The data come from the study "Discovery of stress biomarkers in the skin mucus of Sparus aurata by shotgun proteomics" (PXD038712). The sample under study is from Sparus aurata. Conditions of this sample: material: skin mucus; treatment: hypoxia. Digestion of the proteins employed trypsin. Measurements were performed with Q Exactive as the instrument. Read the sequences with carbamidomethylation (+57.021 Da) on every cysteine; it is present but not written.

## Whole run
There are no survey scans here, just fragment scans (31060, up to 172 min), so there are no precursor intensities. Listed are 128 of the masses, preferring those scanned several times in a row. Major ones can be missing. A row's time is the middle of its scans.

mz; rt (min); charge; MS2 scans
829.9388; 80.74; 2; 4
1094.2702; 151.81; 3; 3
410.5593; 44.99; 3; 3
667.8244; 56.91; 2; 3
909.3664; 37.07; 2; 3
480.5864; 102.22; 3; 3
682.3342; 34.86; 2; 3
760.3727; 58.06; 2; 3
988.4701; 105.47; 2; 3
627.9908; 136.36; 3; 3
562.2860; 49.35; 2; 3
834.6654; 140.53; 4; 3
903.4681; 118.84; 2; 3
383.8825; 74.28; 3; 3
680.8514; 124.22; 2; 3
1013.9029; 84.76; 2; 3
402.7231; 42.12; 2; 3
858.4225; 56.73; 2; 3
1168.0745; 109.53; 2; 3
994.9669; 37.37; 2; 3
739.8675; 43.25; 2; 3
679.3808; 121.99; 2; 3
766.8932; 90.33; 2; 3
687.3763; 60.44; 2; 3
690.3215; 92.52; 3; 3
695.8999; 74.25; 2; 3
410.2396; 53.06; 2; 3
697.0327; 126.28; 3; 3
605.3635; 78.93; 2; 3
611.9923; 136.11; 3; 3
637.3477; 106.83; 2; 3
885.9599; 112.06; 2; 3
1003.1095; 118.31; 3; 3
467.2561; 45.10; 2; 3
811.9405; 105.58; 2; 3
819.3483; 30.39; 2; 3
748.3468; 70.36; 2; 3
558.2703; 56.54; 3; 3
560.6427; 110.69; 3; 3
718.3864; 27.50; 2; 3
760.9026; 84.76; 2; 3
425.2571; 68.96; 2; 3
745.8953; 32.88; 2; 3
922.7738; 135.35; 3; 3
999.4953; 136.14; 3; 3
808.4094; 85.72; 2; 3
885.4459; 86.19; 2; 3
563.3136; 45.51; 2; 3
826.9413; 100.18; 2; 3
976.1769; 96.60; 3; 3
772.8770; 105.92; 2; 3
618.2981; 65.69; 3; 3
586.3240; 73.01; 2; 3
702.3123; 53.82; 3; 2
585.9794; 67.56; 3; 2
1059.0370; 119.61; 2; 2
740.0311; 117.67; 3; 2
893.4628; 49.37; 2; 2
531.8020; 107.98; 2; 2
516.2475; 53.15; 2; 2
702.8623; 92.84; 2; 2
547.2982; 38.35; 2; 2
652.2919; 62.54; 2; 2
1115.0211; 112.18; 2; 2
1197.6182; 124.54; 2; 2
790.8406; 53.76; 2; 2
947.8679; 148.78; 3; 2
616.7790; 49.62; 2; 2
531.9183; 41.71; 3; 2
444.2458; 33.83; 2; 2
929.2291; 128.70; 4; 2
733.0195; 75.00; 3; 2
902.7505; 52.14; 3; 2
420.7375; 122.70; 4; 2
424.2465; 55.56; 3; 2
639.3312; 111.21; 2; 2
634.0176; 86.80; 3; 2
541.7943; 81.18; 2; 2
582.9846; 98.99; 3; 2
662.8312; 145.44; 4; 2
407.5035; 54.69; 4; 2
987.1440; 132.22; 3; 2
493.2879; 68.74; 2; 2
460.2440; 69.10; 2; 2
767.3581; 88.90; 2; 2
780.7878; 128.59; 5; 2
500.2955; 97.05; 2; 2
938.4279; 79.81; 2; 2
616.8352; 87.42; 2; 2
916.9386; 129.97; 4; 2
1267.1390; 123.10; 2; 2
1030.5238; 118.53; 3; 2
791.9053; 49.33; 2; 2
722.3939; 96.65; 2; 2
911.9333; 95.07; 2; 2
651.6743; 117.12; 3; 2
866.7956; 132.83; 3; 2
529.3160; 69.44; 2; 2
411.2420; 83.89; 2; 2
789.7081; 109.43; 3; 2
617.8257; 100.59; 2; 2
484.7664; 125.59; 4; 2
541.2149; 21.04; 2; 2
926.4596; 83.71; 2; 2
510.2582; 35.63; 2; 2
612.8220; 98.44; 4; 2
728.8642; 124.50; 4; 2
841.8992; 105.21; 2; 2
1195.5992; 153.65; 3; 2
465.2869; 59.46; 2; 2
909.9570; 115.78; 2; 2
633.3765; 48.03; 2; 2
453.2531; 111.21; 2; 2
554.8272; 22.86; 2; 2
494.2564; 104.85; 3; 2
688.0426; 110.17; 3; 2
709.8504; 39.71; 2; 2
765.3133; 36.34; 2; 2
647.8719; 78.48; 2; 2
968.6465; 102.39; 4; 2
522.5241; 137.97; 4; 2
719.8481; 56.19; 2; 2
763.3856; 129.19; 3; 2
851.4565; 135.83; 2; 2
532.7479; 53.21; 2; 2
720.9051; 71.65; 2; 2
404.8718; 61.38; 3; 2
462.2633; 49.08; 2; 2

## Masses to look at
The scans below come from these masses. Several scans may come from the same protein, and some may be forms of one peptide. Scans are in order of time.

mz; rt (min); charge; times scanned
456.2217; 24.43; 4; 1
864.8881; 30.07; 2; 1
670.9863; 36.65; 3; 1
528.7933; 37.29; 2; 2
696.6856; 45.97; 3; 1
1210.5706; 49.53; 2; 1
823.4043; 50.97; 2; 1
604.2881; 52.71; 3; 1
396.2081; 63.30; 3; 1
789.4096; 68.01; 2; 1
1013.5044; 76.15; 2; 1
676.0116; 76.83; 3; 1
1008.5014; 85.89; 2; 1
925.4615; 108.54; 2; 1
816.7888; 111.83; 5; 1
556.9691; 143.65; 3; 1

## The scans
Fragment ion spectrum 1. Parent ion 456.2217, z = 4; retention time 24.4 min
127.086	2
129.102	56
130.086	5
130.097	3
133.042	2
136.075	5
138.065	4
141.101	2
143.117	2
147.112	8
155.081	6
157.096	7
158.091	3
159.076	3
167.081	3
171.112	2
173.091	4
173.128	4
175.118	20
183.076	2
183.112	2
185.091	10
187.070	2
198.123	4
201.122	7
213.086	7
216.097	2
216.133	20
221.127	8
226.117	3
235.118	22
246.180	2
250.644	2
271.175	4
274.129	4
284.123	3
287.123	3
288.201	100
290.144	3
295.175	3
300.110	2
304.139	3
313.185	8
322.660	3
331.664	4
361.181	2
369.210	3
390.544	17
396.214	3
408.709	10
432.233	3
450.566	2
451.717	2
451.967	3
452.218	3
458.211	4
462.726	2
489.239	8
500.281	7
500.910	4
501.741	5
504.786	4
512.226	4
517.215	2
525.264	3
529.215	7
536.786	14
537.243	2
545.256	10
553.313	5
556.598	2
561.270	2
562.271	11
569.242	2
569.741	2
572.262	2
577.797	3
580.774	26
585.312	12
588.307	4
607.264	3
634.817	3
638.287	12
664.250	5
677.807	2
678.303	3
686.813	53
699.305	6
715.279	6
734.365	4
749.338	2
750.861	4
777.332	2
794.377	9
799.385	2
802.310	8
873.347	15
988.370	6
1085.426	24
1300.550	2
Labelled peaks: y1 +R (175.118); y2 +L (288.201); y4 +PD (500.281); y4^2 (250.644); y6^2 +CR (408.709); y8^2 +GE (501.741); y9^2 +S (545.256); y10^2 +A (580.774); y11^2 +D (638.287); y12^2 +P (686.813); y12^3 (458.211); y13^2 +K (750.861); y13^3 (500.910); y14^2 +S (794.377); y15^3 +P (562.271); b2 +HP (235.118); b6^2 (331.664); b14^3 (512.226); y1-17 (158.091); y2-17 (271.175); y6-17 (799.385); y10-17^2 (572.262); y12-18^2 (677.807); y12-17^2 (678.303); b3-18 (304.139); b4-18 (432.233); b6-18^2 (322.660); prec-18^4 (451.717); prec-17^4 (451.967); PS-28 internal (157.096); AS internal (159.076); PS-18 internal (167.081); PS internal (185.091); DA internal (187.070); SK-18 internal (198.123); PD internal (213.086); ASG internal (216.097); SK internal (216.133); PDA internal (284.123); PSK-18 internal (295.175); PSK internal (313.185); PSKPD internal (525.264); CRPD internal (529.215); Imm-C(cam) (133.042); prec-17^4+i (452.218)
Candidate peptides:
  HPSKPDASGECRPDLR (99%)
Another precursor seems to contribute: RAECM(+15.99)LVQADR (3+), giving y2 (290.144); y3 (361.181); y4 (489.239); b4 (517.215); y5 (588.307); b5 (664.250); b6 (777.332)

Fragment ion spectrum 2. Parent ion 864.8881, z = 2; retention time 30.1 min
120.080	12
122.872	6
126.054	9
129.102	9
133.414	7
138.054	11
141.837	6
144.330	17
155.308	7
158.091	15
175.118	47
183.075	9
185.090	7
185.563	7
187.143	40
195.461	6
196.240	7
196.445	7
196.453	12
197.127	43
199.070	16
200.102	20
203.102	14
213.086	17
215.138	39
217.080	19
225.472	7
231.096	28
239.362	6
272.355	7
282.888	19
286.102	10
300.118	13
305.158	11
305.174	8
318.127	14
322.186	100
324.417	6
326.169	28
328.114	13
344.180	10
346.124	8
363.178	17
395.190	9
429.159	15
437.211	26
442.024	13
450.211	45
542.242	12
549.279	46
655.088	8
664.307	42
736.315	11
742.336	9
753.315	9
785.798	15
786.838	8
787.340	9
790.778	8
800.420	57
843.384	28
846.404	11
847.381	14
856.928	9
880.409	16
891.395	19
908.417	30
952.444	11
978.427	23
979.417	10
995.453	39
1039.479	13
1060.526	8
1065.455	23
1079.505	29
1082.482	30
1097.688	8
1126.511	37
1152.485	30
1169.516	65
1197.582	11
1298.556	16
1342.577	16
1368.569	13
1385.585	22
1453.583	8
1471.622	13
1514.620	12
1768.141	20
Labelled peaks: y1 +R (175.118); y3 +GM (363.178); y4 +S (450.211); y5 +V (549.279); y6 +D (664.307); y8 +SR(+0.98) (908.417); y9 +S (995.453); y10 +S (1082.482); y11 +S (1169.516); y12 +E (1298.556); y13 +S (1385.585); y14 +E (1514.620); b2 +IT (215.138); b3 +E (344.180); b10 (1065.455); y1-17 (158.091); y8-17 (891.395); y9-17 (978.427); y11-17 (1152.485); y13-17 (1368.569); b2-18 (197.127); b3-18 (326.169); b5-18 (542.242); a2 (187.143); ES-18 internal (199.070); TE-28 internal (203.102); TE-18 internal (213.086); ES internal (217.080); TE internal (231.096); TES-18 internal (300.118); TES internal (318.127); ESE-18 internal (328.114); ESE internal (346.124)
Candidate peptides:
  ITESESSSSR(+0.98)DVSGMR (90%)

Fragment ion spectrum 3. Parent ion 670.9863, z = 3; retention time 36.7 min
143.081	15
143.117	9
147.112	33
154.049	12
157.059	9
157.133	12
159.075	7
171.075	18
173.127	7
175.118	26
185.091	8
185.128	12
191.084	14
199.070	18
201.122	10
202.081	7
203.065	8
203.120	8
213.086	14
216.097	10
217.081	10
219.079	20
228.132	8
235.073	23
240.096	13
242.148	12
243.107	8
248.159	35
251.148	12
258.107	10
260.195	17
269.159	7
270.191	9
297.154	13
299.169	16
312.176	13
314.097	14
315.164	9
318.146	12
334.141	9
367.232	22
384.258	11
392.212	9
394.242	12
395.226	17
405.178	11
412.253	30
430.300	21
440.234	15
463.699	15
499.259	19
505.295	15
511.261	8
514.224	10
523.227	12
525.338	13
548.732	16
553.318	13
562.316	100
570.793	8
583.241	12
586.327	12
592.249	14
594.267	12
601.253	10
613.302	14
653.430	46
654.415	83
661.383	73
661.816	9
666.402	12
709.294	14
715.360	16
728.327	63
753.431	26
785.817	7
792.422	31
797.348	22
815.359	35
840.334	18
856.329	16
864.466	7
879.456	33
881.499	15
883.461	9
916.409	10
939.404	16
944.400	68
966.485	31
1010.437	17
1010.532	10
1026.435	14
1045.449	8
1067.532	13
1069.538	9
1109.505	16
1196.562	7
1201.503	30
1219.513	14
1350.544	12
Labelled peaks: y1 +K (147.112); y2 +T (248.159); y5 +GTV (505.295); y6 +G (562.316); y7 +V (661.383); y8 +M (792.422); y9 +S (879.456); y9^2 (440.234); y10 +S (966.485); y11 +T (1067.532); b2 +RL (270.191); b4 +ND (499.259); b5 +N (613.302); b6 +D (728.327); b7 +S (815.359); b8 +E (944.400); b9 +T (1045.449); b9^2 (523.227); b11 +SS (1219.513); b12 +M (1350.544); b7-18 (797.348); b8-18^2 (463.699); b9-18^2 (514.224); b11-18 (1201.503); b11-18^2 (601.253); a8 (916.409); GT internal (159.075); TV-28 internal (173.127); SM-28 internal (191.084); SE-18 internal (199.070); TV internal (201.122); DS internal (203.065); GGT internal (216.097); SE internal (217.081); SM internal (219.079); LN internal (228.132); VGGT internal (315.164); SMV internal (318.146); SSMV internal (405.178)
Candidate peptides:
  RLNDNDSETSSMVGGTVTK (99%)

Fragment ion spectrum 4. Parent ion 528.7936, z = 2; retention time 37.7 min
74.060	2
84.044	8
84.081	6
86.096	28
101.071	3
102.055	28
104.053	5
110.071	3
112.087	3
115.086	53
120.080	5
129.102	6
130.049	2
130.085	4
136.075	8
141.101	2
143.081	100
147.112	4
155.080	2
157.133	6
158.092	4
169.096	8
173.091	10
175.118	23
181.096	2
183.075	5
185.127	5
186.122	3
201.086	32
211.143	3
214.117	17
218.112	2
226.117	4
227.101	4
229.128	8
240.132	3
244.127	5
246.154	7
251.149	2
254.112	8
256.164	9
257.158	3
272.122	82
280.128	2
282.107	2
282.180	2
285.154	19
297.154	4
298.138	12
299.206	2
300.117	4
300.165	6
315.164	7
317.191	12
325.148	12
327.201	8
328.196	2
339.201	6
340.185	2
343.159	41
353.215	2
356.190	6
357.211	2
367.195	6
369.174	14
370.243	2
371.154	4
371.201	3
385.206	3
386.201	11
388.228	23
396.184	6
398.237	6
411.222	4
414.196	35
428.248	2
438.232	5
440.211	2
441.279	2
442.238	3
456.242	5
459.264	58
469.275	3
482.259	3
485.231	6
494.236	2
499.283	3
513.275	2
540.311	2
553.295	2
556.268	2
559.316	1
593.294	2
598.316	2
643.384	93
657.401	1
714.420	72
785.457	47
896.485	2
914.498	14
Labelled peaks: y1 +R (175.118); y8 (785.457); y9 +E (914.498); b2 +AA (143.081); b3 +E (272.122); b4 +L (385.206); y1-17 (158.092); y9-18 (896.485); b3-18 (254.112); b4-18 (367.195); a2 (115.086); a3 (244.127); a4 (357.211); Imm-E-18 (84.044); Imm-L/I (86.096); Imm-Q (101.071); Imm-E (102.055); Imm-R-17 (112.087)
Candidate peptides:
  AAELLQAAGGR (85%)
  something else (15%)

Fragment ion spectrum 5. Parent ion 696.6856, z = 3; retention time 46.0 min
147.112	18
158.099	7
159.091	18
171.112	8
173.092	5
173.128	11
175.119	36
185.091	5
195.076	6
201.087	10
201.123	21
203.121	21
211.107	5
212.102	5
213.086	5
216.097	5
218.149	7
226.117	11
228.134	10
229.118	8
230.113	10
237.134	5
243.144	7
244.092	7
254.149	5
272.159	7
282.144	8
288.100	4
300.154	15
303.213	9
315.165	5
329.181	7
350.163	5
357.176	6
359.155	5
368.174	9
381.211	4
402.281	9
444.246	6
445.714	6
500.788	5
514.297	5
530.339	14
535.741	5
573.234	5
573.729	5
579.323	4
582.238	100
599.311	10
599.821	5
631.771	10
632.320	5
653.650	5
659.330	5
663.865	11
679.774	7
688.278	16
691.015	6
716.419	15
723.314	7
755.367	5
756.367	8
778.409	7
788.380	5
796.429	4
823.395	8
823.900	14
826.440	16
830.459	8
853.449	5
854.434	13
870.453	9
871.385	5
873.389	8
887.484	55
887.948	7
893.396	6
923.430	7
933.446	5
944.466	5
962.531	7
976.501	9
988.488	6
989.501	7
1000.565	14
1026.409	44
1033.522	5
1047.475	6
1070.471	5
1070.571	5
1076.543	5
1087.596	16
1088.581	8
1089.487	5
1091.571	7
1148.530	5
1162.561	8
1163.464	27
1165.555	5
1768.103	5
Labelled peaks: y1 +R (175.119); y2 +K (303.213); y3 +V (402.281); y4 +Q (530.339); y5 +W (716.419); y6 +N (830.459); y7 +G (887.484); y7^2 (444.246); y8 +L (1000.565); y8^2 (500.788); y9 +S (1087.596); y14^2 (823.395); y16^2 +NK (944.466); b2 +LS (201.123); b3 +N (315.165); b5 +KA (514.297); b8 +DED (873.389); y7-17 (870.453); y9-17 (1070.571); y10-17^2 (599.821); b10-18 (1070.471); b10-18^2 (535.741); a2 (173.128); prec-17^3 (691.015); QSL internal (329.181); Imm-W (159.091); y14^2+i (823.900)
Candidate peptides:
  LSNKADEDQSLGNWQVKR (99%)
Another precursor seems to contribute: VQELSISTSDDAK (2+), giving y1 (147.112); y2 (218.149); b2 (228.134); b3 (357.176); y7 (723.314); y9 (923.430); y11 (1165.555)

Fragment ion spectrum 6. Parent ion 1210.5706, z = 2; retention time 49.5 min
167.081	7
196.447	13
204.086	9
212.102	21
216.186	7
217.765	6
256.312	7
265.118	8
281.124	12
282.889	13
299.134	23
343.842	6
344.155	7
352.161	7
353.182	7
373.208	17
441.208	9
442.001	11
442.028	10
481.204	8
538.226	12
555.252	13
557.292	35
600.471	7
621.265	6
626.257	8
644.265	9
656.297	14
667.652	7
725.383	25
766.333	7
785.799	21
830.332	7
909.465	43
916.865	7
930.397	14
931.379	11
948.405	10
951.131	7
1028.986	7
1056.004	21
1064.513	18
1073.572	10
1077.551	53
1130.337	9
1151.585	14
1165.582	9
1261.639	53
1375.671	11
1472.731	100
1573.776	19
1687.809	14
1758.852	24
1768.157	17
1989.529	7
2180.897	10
Labelled peaks: y3 +PEK (373.208); y5 +PS (557.292); y7 +PA (725.383); y9 +PS (909.465); y11 +PA (1077.551); y13 +PS (1261.639); y14 +N (1375.671); y15 +P (1472.731); y16 +T (1573.776); y17 +N (1687.809); y18 +A (1758.852); y22^2 (1064.513); b9 (948.405); y22-17^2 (1056.004); b6-18 (644.265); b8-17 (830.332); b9-18 (930.397); b9-17 (931.379); a2 (265.118); PN internal (212.102); PNS-18 internal (281.124); PNS internal (299.134); NSAA internal (344.155); PSPA internal (353.182); PNSAA internal (441.208); PNSAAN internal (555.252)
Candidate peptides:
  EYPNSAANTPNPSPAPSPAPSPEK (99%)

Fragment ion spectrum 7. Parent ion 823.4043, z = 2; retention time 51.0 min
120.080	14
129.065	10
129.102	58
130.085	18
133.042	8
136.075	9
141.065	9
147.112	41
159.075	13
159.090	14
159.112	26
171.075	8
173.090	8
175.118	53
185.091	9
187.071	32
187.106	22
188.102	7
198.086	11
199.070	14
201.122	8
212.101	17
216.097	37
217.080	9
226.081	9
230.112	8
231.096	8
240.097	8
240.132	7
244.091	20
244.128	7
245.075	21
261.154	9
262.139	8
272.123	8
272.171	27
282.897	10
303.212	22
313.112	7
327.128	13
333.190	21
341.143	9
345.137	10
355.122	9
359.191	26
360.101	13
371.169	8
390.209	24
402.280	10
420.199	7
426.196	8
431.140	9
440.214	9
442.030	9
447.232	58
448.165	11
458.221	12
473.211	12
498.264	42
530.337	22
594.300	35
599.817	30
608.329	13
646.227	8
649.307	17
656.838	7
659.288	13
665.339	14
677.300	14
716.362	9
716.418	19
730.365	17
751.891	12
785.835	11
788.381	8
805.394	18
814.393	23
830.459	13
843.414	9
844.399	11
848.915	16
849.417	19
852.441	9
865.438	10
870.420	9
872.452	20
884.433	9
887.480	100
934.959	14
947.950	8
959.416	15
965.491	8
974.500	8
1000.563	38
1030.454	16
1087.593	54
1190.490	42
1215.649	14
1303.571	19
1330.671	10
Compared with scan 5, the neutral mass is about 442.24 Da lighter. Recurring here: that scan's y2, y3, y4, y5, y6, y7, y8 and y9. Shifted by that mass: that scan's b8 to 431.140 (b4 here).
Labelled peaks: y1 +R (175.118); y2 +K (303.212); y3 +V (402.280); y4 +Q (530.337); y5 +W (716.418); y6 +N (830.459); y7 +G (887.480); y8 +L (1000.563); y9 +S (1087.593); y10 +Q (1215.649); y10^2 (608.329); y11 +D (1330.671); y12^2 +E (730.365); b2 +AD (187.071); b4 +ED (431.140); b6 +QS (646.227); y10-17^2 (599.817); y11-18^2 (656.838); a2 (159.075); prec-18^2 (814.393); DED internal (360.101); Imm-W (159.090)
Candidate peptides:
  ADEDQSLGNWQVKR (90%)

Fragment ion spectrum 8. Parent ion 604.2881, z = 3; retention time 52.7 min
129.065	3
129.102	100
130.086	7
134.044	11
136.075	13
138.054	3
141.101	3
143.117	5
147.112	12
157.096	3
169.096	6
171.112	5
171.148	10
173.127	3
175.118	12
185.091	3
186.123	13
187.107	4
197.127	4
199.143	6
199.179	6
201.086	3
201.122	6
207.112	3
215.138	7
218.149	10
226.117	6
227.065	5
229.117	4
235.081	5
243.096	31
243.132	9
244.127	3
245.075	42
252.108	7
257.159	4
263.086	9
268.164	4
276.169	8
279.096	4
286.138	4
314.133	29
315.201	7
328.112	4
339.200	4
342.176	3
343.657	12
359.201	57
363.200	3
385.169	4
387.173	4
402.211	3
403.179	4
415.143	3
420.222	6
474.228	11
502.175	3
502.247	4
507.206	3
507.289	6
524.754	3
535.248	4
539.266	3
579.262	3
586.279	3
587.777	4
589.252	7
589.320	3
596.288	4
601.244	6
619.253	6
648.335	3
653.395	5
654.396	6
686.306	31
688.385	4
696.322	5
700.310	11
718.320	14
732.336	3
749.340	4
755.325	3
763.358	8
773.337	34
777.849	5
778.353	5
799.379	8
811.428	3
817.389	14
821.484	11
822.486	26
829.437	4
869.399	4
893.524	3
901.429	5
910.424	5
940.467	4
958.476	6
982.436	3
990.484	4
Labelled peaks: y1 +R (175.118); y3 +PS (359.201); y4 +D (474.228); y5 +D (589.252); y6 +P (686.306); y6^2 (343.657); y7 +S (773.337); y7^2 (387.173); y8 +K (901.429); y9^2 +F (524.754); y12^2 +DLD (696.322); y13^2 +Y (777.849); b2 +AG (129.065); b3 +K (257.159); b4 +Y (420.222); b5 +D (535.248); b6 +L (648.335); b7 +D (763.358); b8 +F (910.424); y3-17 (342.176); y7-18 (755.325); b4-18 (402.211); b13-17^2 (718.320); PDD internal (328.112); FKS internal (363.200); SPDD internal (415.143); YDLD internal (507.206); Imm-Y (136.075); y13^2+i (778.353)
Candidate peptides:
  AGKYDLDFKSPDDPSR (90%)

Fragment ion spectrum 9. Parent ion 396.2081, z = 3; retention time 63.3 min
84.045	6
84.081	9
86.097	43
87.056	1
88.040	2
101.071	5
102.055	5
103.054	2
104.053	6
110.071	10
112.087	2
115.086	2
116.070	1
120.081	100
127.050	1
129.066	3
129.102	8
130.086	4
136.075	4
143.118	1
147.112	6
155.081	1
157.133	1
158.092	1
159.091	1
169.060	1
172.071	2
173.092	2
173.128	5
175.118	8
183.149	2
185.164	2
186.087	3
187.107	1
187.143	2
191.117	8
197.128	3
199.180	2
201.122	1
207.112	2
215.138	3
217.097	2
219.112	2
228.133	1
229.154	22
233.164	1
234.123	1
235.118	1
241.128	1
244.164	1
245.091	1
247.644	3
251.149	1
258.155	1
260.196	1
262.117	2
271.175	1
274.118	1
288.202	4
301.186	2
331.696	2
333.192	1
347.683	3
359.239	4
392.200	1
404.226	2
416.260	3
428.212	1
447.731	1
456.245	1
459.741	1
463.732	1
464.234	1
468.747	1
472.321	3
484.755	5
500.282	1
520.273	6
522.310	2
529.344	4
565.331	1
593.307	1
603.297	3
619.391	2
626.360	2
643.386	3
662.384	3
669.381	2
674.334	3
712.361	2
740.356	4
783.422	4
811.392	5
Labelled peaks: y2 +PI (229.154); y4 +RH (522.310); y5 +F (669.381); y6 +N (783.422); y7^2 +Q (456.245); y8^2 +G (484.755); y9^2 +A (520.273); b2 +FA (219.112); y7-17^2 (447.731); a2 (191.117); AG internal (129.066); GQ-28 internal (158.092); GQ internal (186.087); NF-28 internal (234.123); HP internal (235.118); NF internal (262.117); Imm-Q-17 (84.045); Imm-L/I (86.097); Imm-N (87.056); Imm-Q (101.071); Imm-H (110.071); Imm-R-17 (112.087); Imm-F (120.081)
Candidate peptides:
  FAGQNFRHPI (99%)

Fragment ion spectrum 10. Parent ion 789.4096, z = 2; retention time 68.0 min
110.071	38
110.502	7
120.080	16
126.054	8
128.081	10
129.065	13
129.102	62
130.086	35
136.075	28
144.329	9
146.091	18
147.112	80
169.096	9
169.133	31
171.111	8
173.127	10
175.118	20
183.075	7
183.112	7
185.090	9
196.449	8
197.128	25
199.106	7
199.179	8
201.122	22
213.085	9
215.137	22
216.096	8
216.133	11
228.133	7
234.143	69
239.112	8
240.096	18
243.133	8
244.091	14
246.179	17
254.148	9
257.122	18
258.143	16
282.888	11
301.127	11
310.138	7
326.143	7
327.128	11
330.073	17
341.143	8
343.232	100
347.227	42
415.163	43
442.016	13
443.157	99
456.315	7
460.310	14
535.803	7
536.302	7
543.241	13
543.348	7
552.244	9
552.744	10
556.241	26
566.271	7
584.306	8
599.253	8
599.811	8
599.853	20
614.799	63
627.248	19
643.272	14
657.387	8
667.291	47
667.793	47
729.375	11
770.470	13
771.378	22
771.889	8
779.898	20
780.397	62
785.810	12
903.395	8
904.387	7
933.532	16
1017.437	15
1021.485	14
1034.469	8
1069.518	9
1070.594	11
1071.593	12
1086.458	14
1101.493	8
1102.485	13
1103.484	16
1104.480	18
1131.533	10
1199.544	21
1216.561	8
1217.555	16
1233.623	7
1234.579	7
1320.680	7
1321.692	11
Labelled peaks: y1 +K (147.112); y2 +V (246.179); y3 +P (343.232); y4 +L (456.315); y5 +S (543.348); y6 +N (657.387); y7 +L (770.470); y8 +Y (933.532); y9 +H (1070.594); y9^2 (535.803); y11 +SY (1320.680); b2 +QQ (257.122); b8 (1034.469); b10 +SL (1234.579); y1-18 (129.102); y1-17 (130.086); b2-18 (239.112); b2-17 (240.096); b3-18 (326.143); b3-17 (327.128); b5-17 (627.248); b7-17 (903.395); b8-17 (1017.437); b9-18 (1103.484); b9-17 (1104.480); b9-18^2 (552.244); b9-17^2 (552.744); b10-18 (1216.561); b10-17 (1217.555); prec-18^2 (779.898); prec-17^2 (780.397); Imm-H (110.071); Imm-Y (136.075); y9^2+i (536.302); y9+i (1071.593); y11+i (1321.692)
Candidate peptides:
  QQSYHYLNSLPVK as its M+1 isotope (99%)

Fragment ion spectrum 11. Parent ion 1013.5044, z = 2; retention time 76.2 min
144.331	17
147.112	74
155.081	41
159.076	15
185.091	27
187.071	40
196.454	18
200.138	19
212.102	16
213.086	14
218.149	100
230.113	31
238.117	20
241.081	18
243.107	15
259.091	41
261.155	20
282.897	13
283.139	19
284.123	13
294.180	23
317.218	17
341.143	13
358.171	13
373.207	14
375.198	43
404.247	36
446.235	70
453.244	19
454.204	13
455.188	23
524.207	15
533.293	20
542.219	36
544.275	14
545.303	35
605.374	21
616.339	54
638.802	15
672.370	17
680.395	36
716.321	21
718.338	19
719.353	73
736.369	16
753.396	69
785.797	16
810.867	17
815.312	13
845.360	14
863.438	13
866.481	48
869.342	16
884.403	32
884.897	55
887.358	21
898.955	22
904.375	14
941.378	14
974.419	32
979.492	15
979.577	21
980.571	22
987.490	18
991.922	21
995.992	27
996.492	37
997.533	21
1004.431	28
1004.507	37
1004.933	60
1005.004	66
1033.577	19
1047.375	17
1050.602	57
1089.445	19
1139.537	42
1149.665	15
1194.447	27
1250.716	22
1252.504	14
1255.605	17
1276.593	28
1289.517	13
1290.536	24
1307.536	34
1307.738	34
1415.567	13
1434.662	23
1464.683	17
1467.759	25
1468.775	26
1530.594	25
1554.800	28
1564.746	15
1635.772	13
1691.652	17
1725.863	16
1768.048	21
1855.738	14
Labelled peaks: y1 +K (147.112); y2 +N (261.155); y3 +N (375.198); y4 +A (446.235); y5 +V (545.303); y6 +A (616.339); y7 +H (753.396); y8 +L (866.481); y10 +AL (1050.602); y11 +V (1149.665); y12 +T (1250.716); y13 +G (1307.738); y14 +C (1467.759); y15 +S (1554.800); y17 +GN (1725.863); y17^2 (863.438); y18^2 +A (898.955); b2 +QT (230.113); b4 +AG (358.171); y7-17 (736.369); y10-17 (1033.577); b2-18 (212.102); b2-17 (213.086); b3-18 (283.139); b3-17 (284.123); b4-17 (341.143); b5-18 (454.204); b5-17 (455.188); b6-17 (542.219); b13-18 (1255.605); b15-17 (1464.683); prec-18^2 (1004.507); AGN internal (243.107); prec-18^2+i (1005.004)
Candidate peptides:
  QTAGNSCGTVALLHAVANNK (90%)
Another precursor seems to contribute: EEFGEGTHCFIGEESVAK (2+), giving y2 (218.149); b2 (259.091); y3 (317.218); y4 (404.247); y5 (533.293); y7 (719.353); b9 (1047.375); y10 (1139.537); b10 (1194.447); y11 (1276.593); b11 (1307.536); y13 (1434.662)

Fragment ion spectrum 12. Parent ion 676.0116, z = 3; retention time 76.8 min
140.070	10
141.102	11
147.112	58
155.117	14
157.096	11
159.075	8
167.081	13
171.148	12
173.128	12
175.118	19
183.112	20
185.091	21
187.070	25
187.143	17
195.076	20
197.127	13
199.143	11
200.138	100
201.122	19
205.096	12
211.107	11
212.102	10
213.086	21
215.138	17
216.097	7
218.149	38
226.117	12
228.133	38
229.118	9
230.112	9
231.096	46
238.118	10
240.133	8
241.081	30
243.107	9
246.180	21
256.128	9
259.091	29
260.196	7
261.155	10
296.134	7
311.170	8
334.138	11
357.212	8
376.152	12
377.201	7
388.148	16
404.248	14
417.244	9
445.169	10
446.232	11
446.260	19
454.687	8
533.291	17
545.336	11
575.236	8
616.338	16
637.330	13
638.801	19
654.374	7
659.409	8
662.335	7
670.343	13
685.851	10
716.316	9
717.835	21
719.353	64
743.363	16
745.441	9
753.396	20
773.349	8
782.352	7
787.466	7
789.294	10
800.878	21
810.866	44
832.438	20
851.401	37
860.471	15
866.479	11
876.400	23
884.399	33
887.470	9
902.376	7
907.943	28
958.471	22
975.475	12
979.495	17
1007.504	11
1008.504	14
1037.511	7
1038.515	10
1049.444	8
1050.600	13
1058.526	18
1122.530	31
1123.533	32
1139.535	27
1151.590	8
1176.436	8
Same neutral mass as scan 11, in a different charge state. Recurring here: scan 11's b2, y1, y2, y4, y6, y7, y8 and y10.
Labelled peaks: y1 +K (147.112); y2 +N (261.155); y4 +AN (446.232); y6 +AV (616.338); y7 +H (753.396); y7^2 (377.201); y8 +L (866.479); y10 +AL (1050.600); y13^2 +GTV (654.374); b2 +QT (230.112); b2-18 (212.102); b2-17 (213.086)
Candidate peptides:
  QTAGNSCGTVALLHAVANNK (90%)
Another precursor seems to contribute: NLDM(+15.99)DSIVAEVK (2+), giving b2 (228.133); y2 (246.180); y4 (446.260); y7 (745.441); y8 (860.471); y9 (1007.504); y10 (1122.530)

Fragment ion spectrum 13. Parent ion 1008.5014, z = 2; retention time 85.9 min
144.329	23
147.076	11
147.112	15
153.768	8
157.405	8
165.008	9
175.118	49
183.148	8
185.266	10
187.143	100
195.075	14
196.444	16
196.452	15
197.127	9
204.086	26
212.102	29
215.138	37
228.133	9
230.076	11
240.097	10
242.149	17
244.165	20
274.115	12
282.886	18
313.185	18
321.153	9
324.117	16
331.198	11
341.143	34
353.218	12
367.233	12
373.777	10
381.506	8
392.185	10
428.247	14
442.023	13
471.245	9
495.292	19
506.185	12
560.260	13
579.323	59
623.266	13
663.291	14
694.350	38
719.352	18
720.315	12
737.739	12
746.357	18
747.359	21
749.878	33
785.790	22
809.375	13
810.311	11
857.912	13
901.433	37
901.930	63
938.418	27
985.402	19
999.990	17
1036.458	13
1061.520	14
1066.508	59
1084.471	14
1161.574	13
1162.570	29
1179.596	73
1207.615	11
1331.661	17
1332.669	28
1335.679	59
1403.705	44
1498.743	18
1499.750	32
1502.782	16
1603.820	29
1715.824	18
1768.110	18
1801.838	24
Labelled peaks: y1 +R (175.118); y5 (579.323); y6 +D (694.350); y7 +D (809.375); y8 +E (938.418); y9 +K (1066.508); y10 +L (1179.596); y12 +GV (1335.679); y13 +Y (1498.743); y13^2 (749.878); y15^2 +TD (857.912); y16 +S (1801.838); y16^2 (901.433); b2 +TI (215.138); b11 (1207.615); y2-17 (321.153); y10-18 (1161.574); y10-17 (1162.570); b2-18 (197.127); b6-18 (663.291); b7-18 (720.315); a2 (187.143); prec-17^2 (999.990); GIA internal (242.149); y16^2+i (901.930); y13+i (1499.750)
Candidate peptides:
  TISTDYGVLKEDDGIAYR (99%)

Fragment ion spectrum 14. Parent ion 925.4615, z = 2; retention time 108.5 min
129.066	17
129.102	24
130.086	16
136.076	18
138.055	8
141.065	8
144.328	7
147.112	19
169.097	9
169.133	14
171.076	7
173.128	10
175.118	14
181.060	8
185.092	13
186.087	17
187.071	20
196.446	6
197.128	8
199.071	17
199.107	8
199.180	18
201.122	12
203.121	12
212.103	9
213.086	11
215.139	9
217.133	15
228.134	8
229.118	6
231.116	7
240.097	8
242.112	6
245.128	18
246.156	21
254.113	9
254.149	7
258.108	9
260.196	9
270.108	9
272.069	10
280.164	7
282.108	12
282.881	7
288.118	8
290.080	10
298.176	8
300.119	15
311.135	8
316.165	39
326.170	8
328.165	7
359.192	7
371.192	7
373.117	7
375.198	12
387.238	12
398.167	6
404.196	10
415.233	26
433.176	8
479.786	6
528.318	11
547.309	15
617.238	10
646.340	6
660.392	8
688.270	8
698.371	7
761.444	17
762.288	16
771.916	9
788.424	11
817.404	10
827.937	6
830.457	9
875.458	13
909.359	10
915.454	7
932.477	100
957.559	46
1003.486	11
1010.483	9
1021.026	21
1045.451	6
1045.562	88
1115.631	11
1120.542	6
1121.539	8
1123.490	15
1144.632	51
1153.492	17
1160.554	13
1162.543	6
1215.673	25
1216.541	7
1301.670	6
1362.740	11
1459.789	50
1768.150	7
Labelled peaks: y1 +R (175.118); y2 +A (246.156); y3 +E (375.198); y7 (788.424); y8 +S (875.458); y9 +G (932.477); y10 +I (1045.562); y11 +V (1144.632); y12 +A (1215.673); y13 +F (1362.740); y14 +P (1459.789); b2 +EC (290.080); y9-17 (915.454); y15-18^2 (771.916); b2-18 (272.069); b3-18 (373.117); b5-18 (617.238); b6-18 (688.270); PFA internal (316.165); PFAV internal (415.233); PFAVI internal (528.318)
Candidate peptides:
  ECTPFAVIGSNTVVEAR (99%)
Another precursor seems to contribute: GAGETTGVVHFEQESESAPVTLTGEIK (3+), giving b2 (129.066); y1 (147.112); b3 (186.087); y2 (260.196); y5 (547.309); y6 (660.392); y7 (761.444); y9 (957.559); y11 (1115.631)

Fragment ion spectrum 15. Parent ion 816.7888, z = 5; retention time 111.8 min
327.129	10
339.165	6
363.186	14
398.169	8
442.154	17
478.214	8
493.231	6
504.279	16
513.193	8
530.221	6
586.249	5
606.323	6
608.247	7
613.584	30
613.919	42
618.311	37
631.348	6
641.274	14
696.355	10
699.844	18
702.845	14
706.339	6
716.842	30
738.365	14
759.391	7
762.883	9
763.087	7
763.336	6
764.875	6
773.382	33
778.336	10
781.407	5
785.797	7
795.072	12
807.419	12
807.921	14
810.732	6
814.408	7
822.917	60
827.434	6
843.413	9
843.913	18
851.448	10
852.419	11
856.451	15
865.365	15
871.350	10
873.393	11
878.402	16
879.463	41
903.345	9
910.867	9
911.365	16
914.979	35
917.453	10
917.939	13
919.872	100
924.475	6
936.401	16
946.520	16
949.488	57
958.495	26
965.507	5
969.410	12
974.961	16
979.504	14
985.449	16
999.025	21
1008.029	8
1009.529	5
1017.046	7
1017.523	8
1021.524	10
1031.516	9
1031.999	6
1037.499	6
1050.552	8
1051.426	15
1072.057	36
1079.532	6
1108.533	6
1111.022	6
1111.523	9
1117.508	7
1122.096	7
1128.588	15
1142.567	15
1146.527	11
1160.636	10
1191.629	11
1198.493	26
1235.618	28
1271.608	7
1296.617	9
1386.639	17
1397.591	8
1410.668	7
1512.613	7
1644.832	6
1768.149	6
Labelled peaks: y3 +SEK (363.186); y4 +D (478.214); y5 +Y (641.274); y6 +H (778.336); y7 +S (865.365); y8 +A (936.401); y9 +D (1051.426); y10 +F (1198.493); y12 +AQ (1397.591); y13 +D (1512.613); y15^2 +ND (871.350); y16^2 +P (919.872); y16^3 (613.584); y17^2 +V (969.410); b9 (924.475); b13^2 (716.842); b14^2 +L (773.382); b15 +V (1644.832); b15^2 (822.917); b16^2 +I (879.463); b17^2 +A (914.979); b18^2 +S (958.495); b19^2 +V (1008.029); b20^2 +Q (1072.057); y16-18^2 (910.867); y16-17^2 (911.365); b14-17^2 (764.875); b15-17^2 (814.408); b18-18^2 (949.488); b19-18^2 (999.025); PND internal (327.129); PNDD internal (442.154); PNDDA internal (513.193); y16^3+i (613.919)
Candidate peptides:
  LVLGTHTSDEQNHLVIASVQVPNDDAQFDASHYDSEK (99%)

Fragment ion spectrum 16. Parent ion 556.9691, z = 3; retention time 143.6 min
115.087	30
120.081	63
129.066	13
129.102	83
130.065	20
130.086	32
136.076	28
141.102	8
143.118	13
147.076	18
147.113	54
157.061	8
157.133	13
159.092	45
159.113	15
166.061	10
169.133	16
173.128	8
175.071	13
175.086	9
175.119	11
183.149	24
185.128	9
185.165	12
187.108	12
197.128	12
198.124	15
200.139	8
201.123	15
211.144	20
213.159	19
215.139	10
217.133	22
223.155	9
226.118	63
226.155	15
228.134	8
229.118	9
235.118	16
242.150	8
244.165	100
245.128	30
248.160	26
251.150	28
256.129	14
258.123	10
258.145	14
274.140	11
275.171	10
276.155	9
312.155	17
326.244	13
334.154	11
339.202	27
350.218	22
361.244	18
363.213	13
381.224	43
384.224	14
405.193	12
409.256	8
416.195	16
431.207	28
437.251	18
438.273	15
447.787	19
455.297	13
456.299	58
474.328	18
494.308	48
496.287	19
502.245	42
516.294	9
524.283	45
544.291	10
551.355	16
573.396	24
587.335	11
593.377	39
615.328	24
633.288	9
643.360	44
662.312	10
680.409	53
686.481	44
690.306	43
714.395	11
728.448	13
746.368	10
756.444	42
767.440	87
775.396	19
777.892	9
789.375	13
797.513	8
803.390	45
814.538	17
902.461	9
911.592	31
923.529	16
Labelled peaks: y1 +K (147.113); y2 +P (244.165); y3 +H (381.224); y4 +I (494.308); y5 +V (593.377); y6 +S (680.409); y7 +S (767.440); y7^2 (384.224); y9 +GV (923.529); b2 +LP (211.144); b4 +FW (544.291); b5 +A (615.328); b6 +M (746.368); b7 +G (803.390); b8 +V (902.461); y1-18 (129.102); y1-17 (130.086); y2-18 (226.155); y3-18 (363.213); a2 (183.149); a4 (516.294); a5 (587.335); a7 (775.396); VSS-18 internal (256.129); VSS internal (274.140); VIH internal (350.218); FWA internal (405.193); PFW internal (431.207); SVIH internal (437.251); PFWA internal (502.245); PFWAM internal (633.288); PFWAMG internal (690.306); Imm-F (120.081); Imm-W (159.092)
Candidate peptides:
  LPFWAMGVSSVIHPK (99%)

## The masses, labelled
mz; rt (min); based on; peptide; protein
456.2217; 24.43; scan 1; HPSKPDASGECRPDLR; RBBP7
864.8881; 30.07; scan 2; ITESESSSSR(+0.98)DVSGMR; LMNA
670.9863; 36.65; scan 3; RLNDNDSETSSMVGGTVTK; LMNA
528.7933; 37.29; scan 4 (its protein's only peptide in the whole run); AAELLQAAGGR; IGSF22 (rests on one peptide)
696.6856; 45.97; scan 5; LSNKADEDQSLGNWQVKR; LMNA
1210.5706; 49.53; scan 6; EYPNSAANTPNPSPAPSPAPSPEK; PLPBP
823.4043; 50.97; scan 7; ADEDQSLGNWQVKR; LMNA
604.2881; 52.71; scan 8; AGKYDLDFKSPDDPSR; ENO1
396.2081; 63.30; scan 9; FAGQNFRHPI; a variant or close relative of ENO1
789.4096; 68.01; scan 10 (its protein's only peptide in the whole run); QQSYHYLNSLPVK as its M+1 isotope; NPC2 (rests on one peptide)
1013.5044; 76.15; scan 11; QTAGNSCGTVALLHAVANNK; UCHL1
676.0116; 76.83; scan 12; QTAGNSCGTVALLHAVANNK; UCHL1
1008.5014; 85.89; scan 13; TISTDYGVLKEDDGIAYR; PRDX1
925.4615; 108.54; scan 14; ECTPFAVIGSNTVVEAR; SEPTIN5
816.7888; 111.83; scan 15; LVLGTHTSDEQNHLVIASVQVPNDDAQFDASHYDSEK; a variant or close relative of RBBP7
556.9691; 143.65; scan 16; LPFWAMGVSSVIHPK; CPOX

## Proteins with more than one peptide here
- Scans 1 and 15: 2 peptides of RB binding protein 7, chromatin remodeling factor (RBBP7, A0A671U9S8) or of its close relatives.
- Scans 2, 3, 5 and 7: 4 peptides of Lamin A (LMNA, A0A671W445). These scans cover residues 56-71, 435-453 and 480-497 of its 651 residues.
- Scans 8 and 9: 2 peptides of phosphopyruvate hydratase (ENO1, A0A671TRG5) or of its close relatives.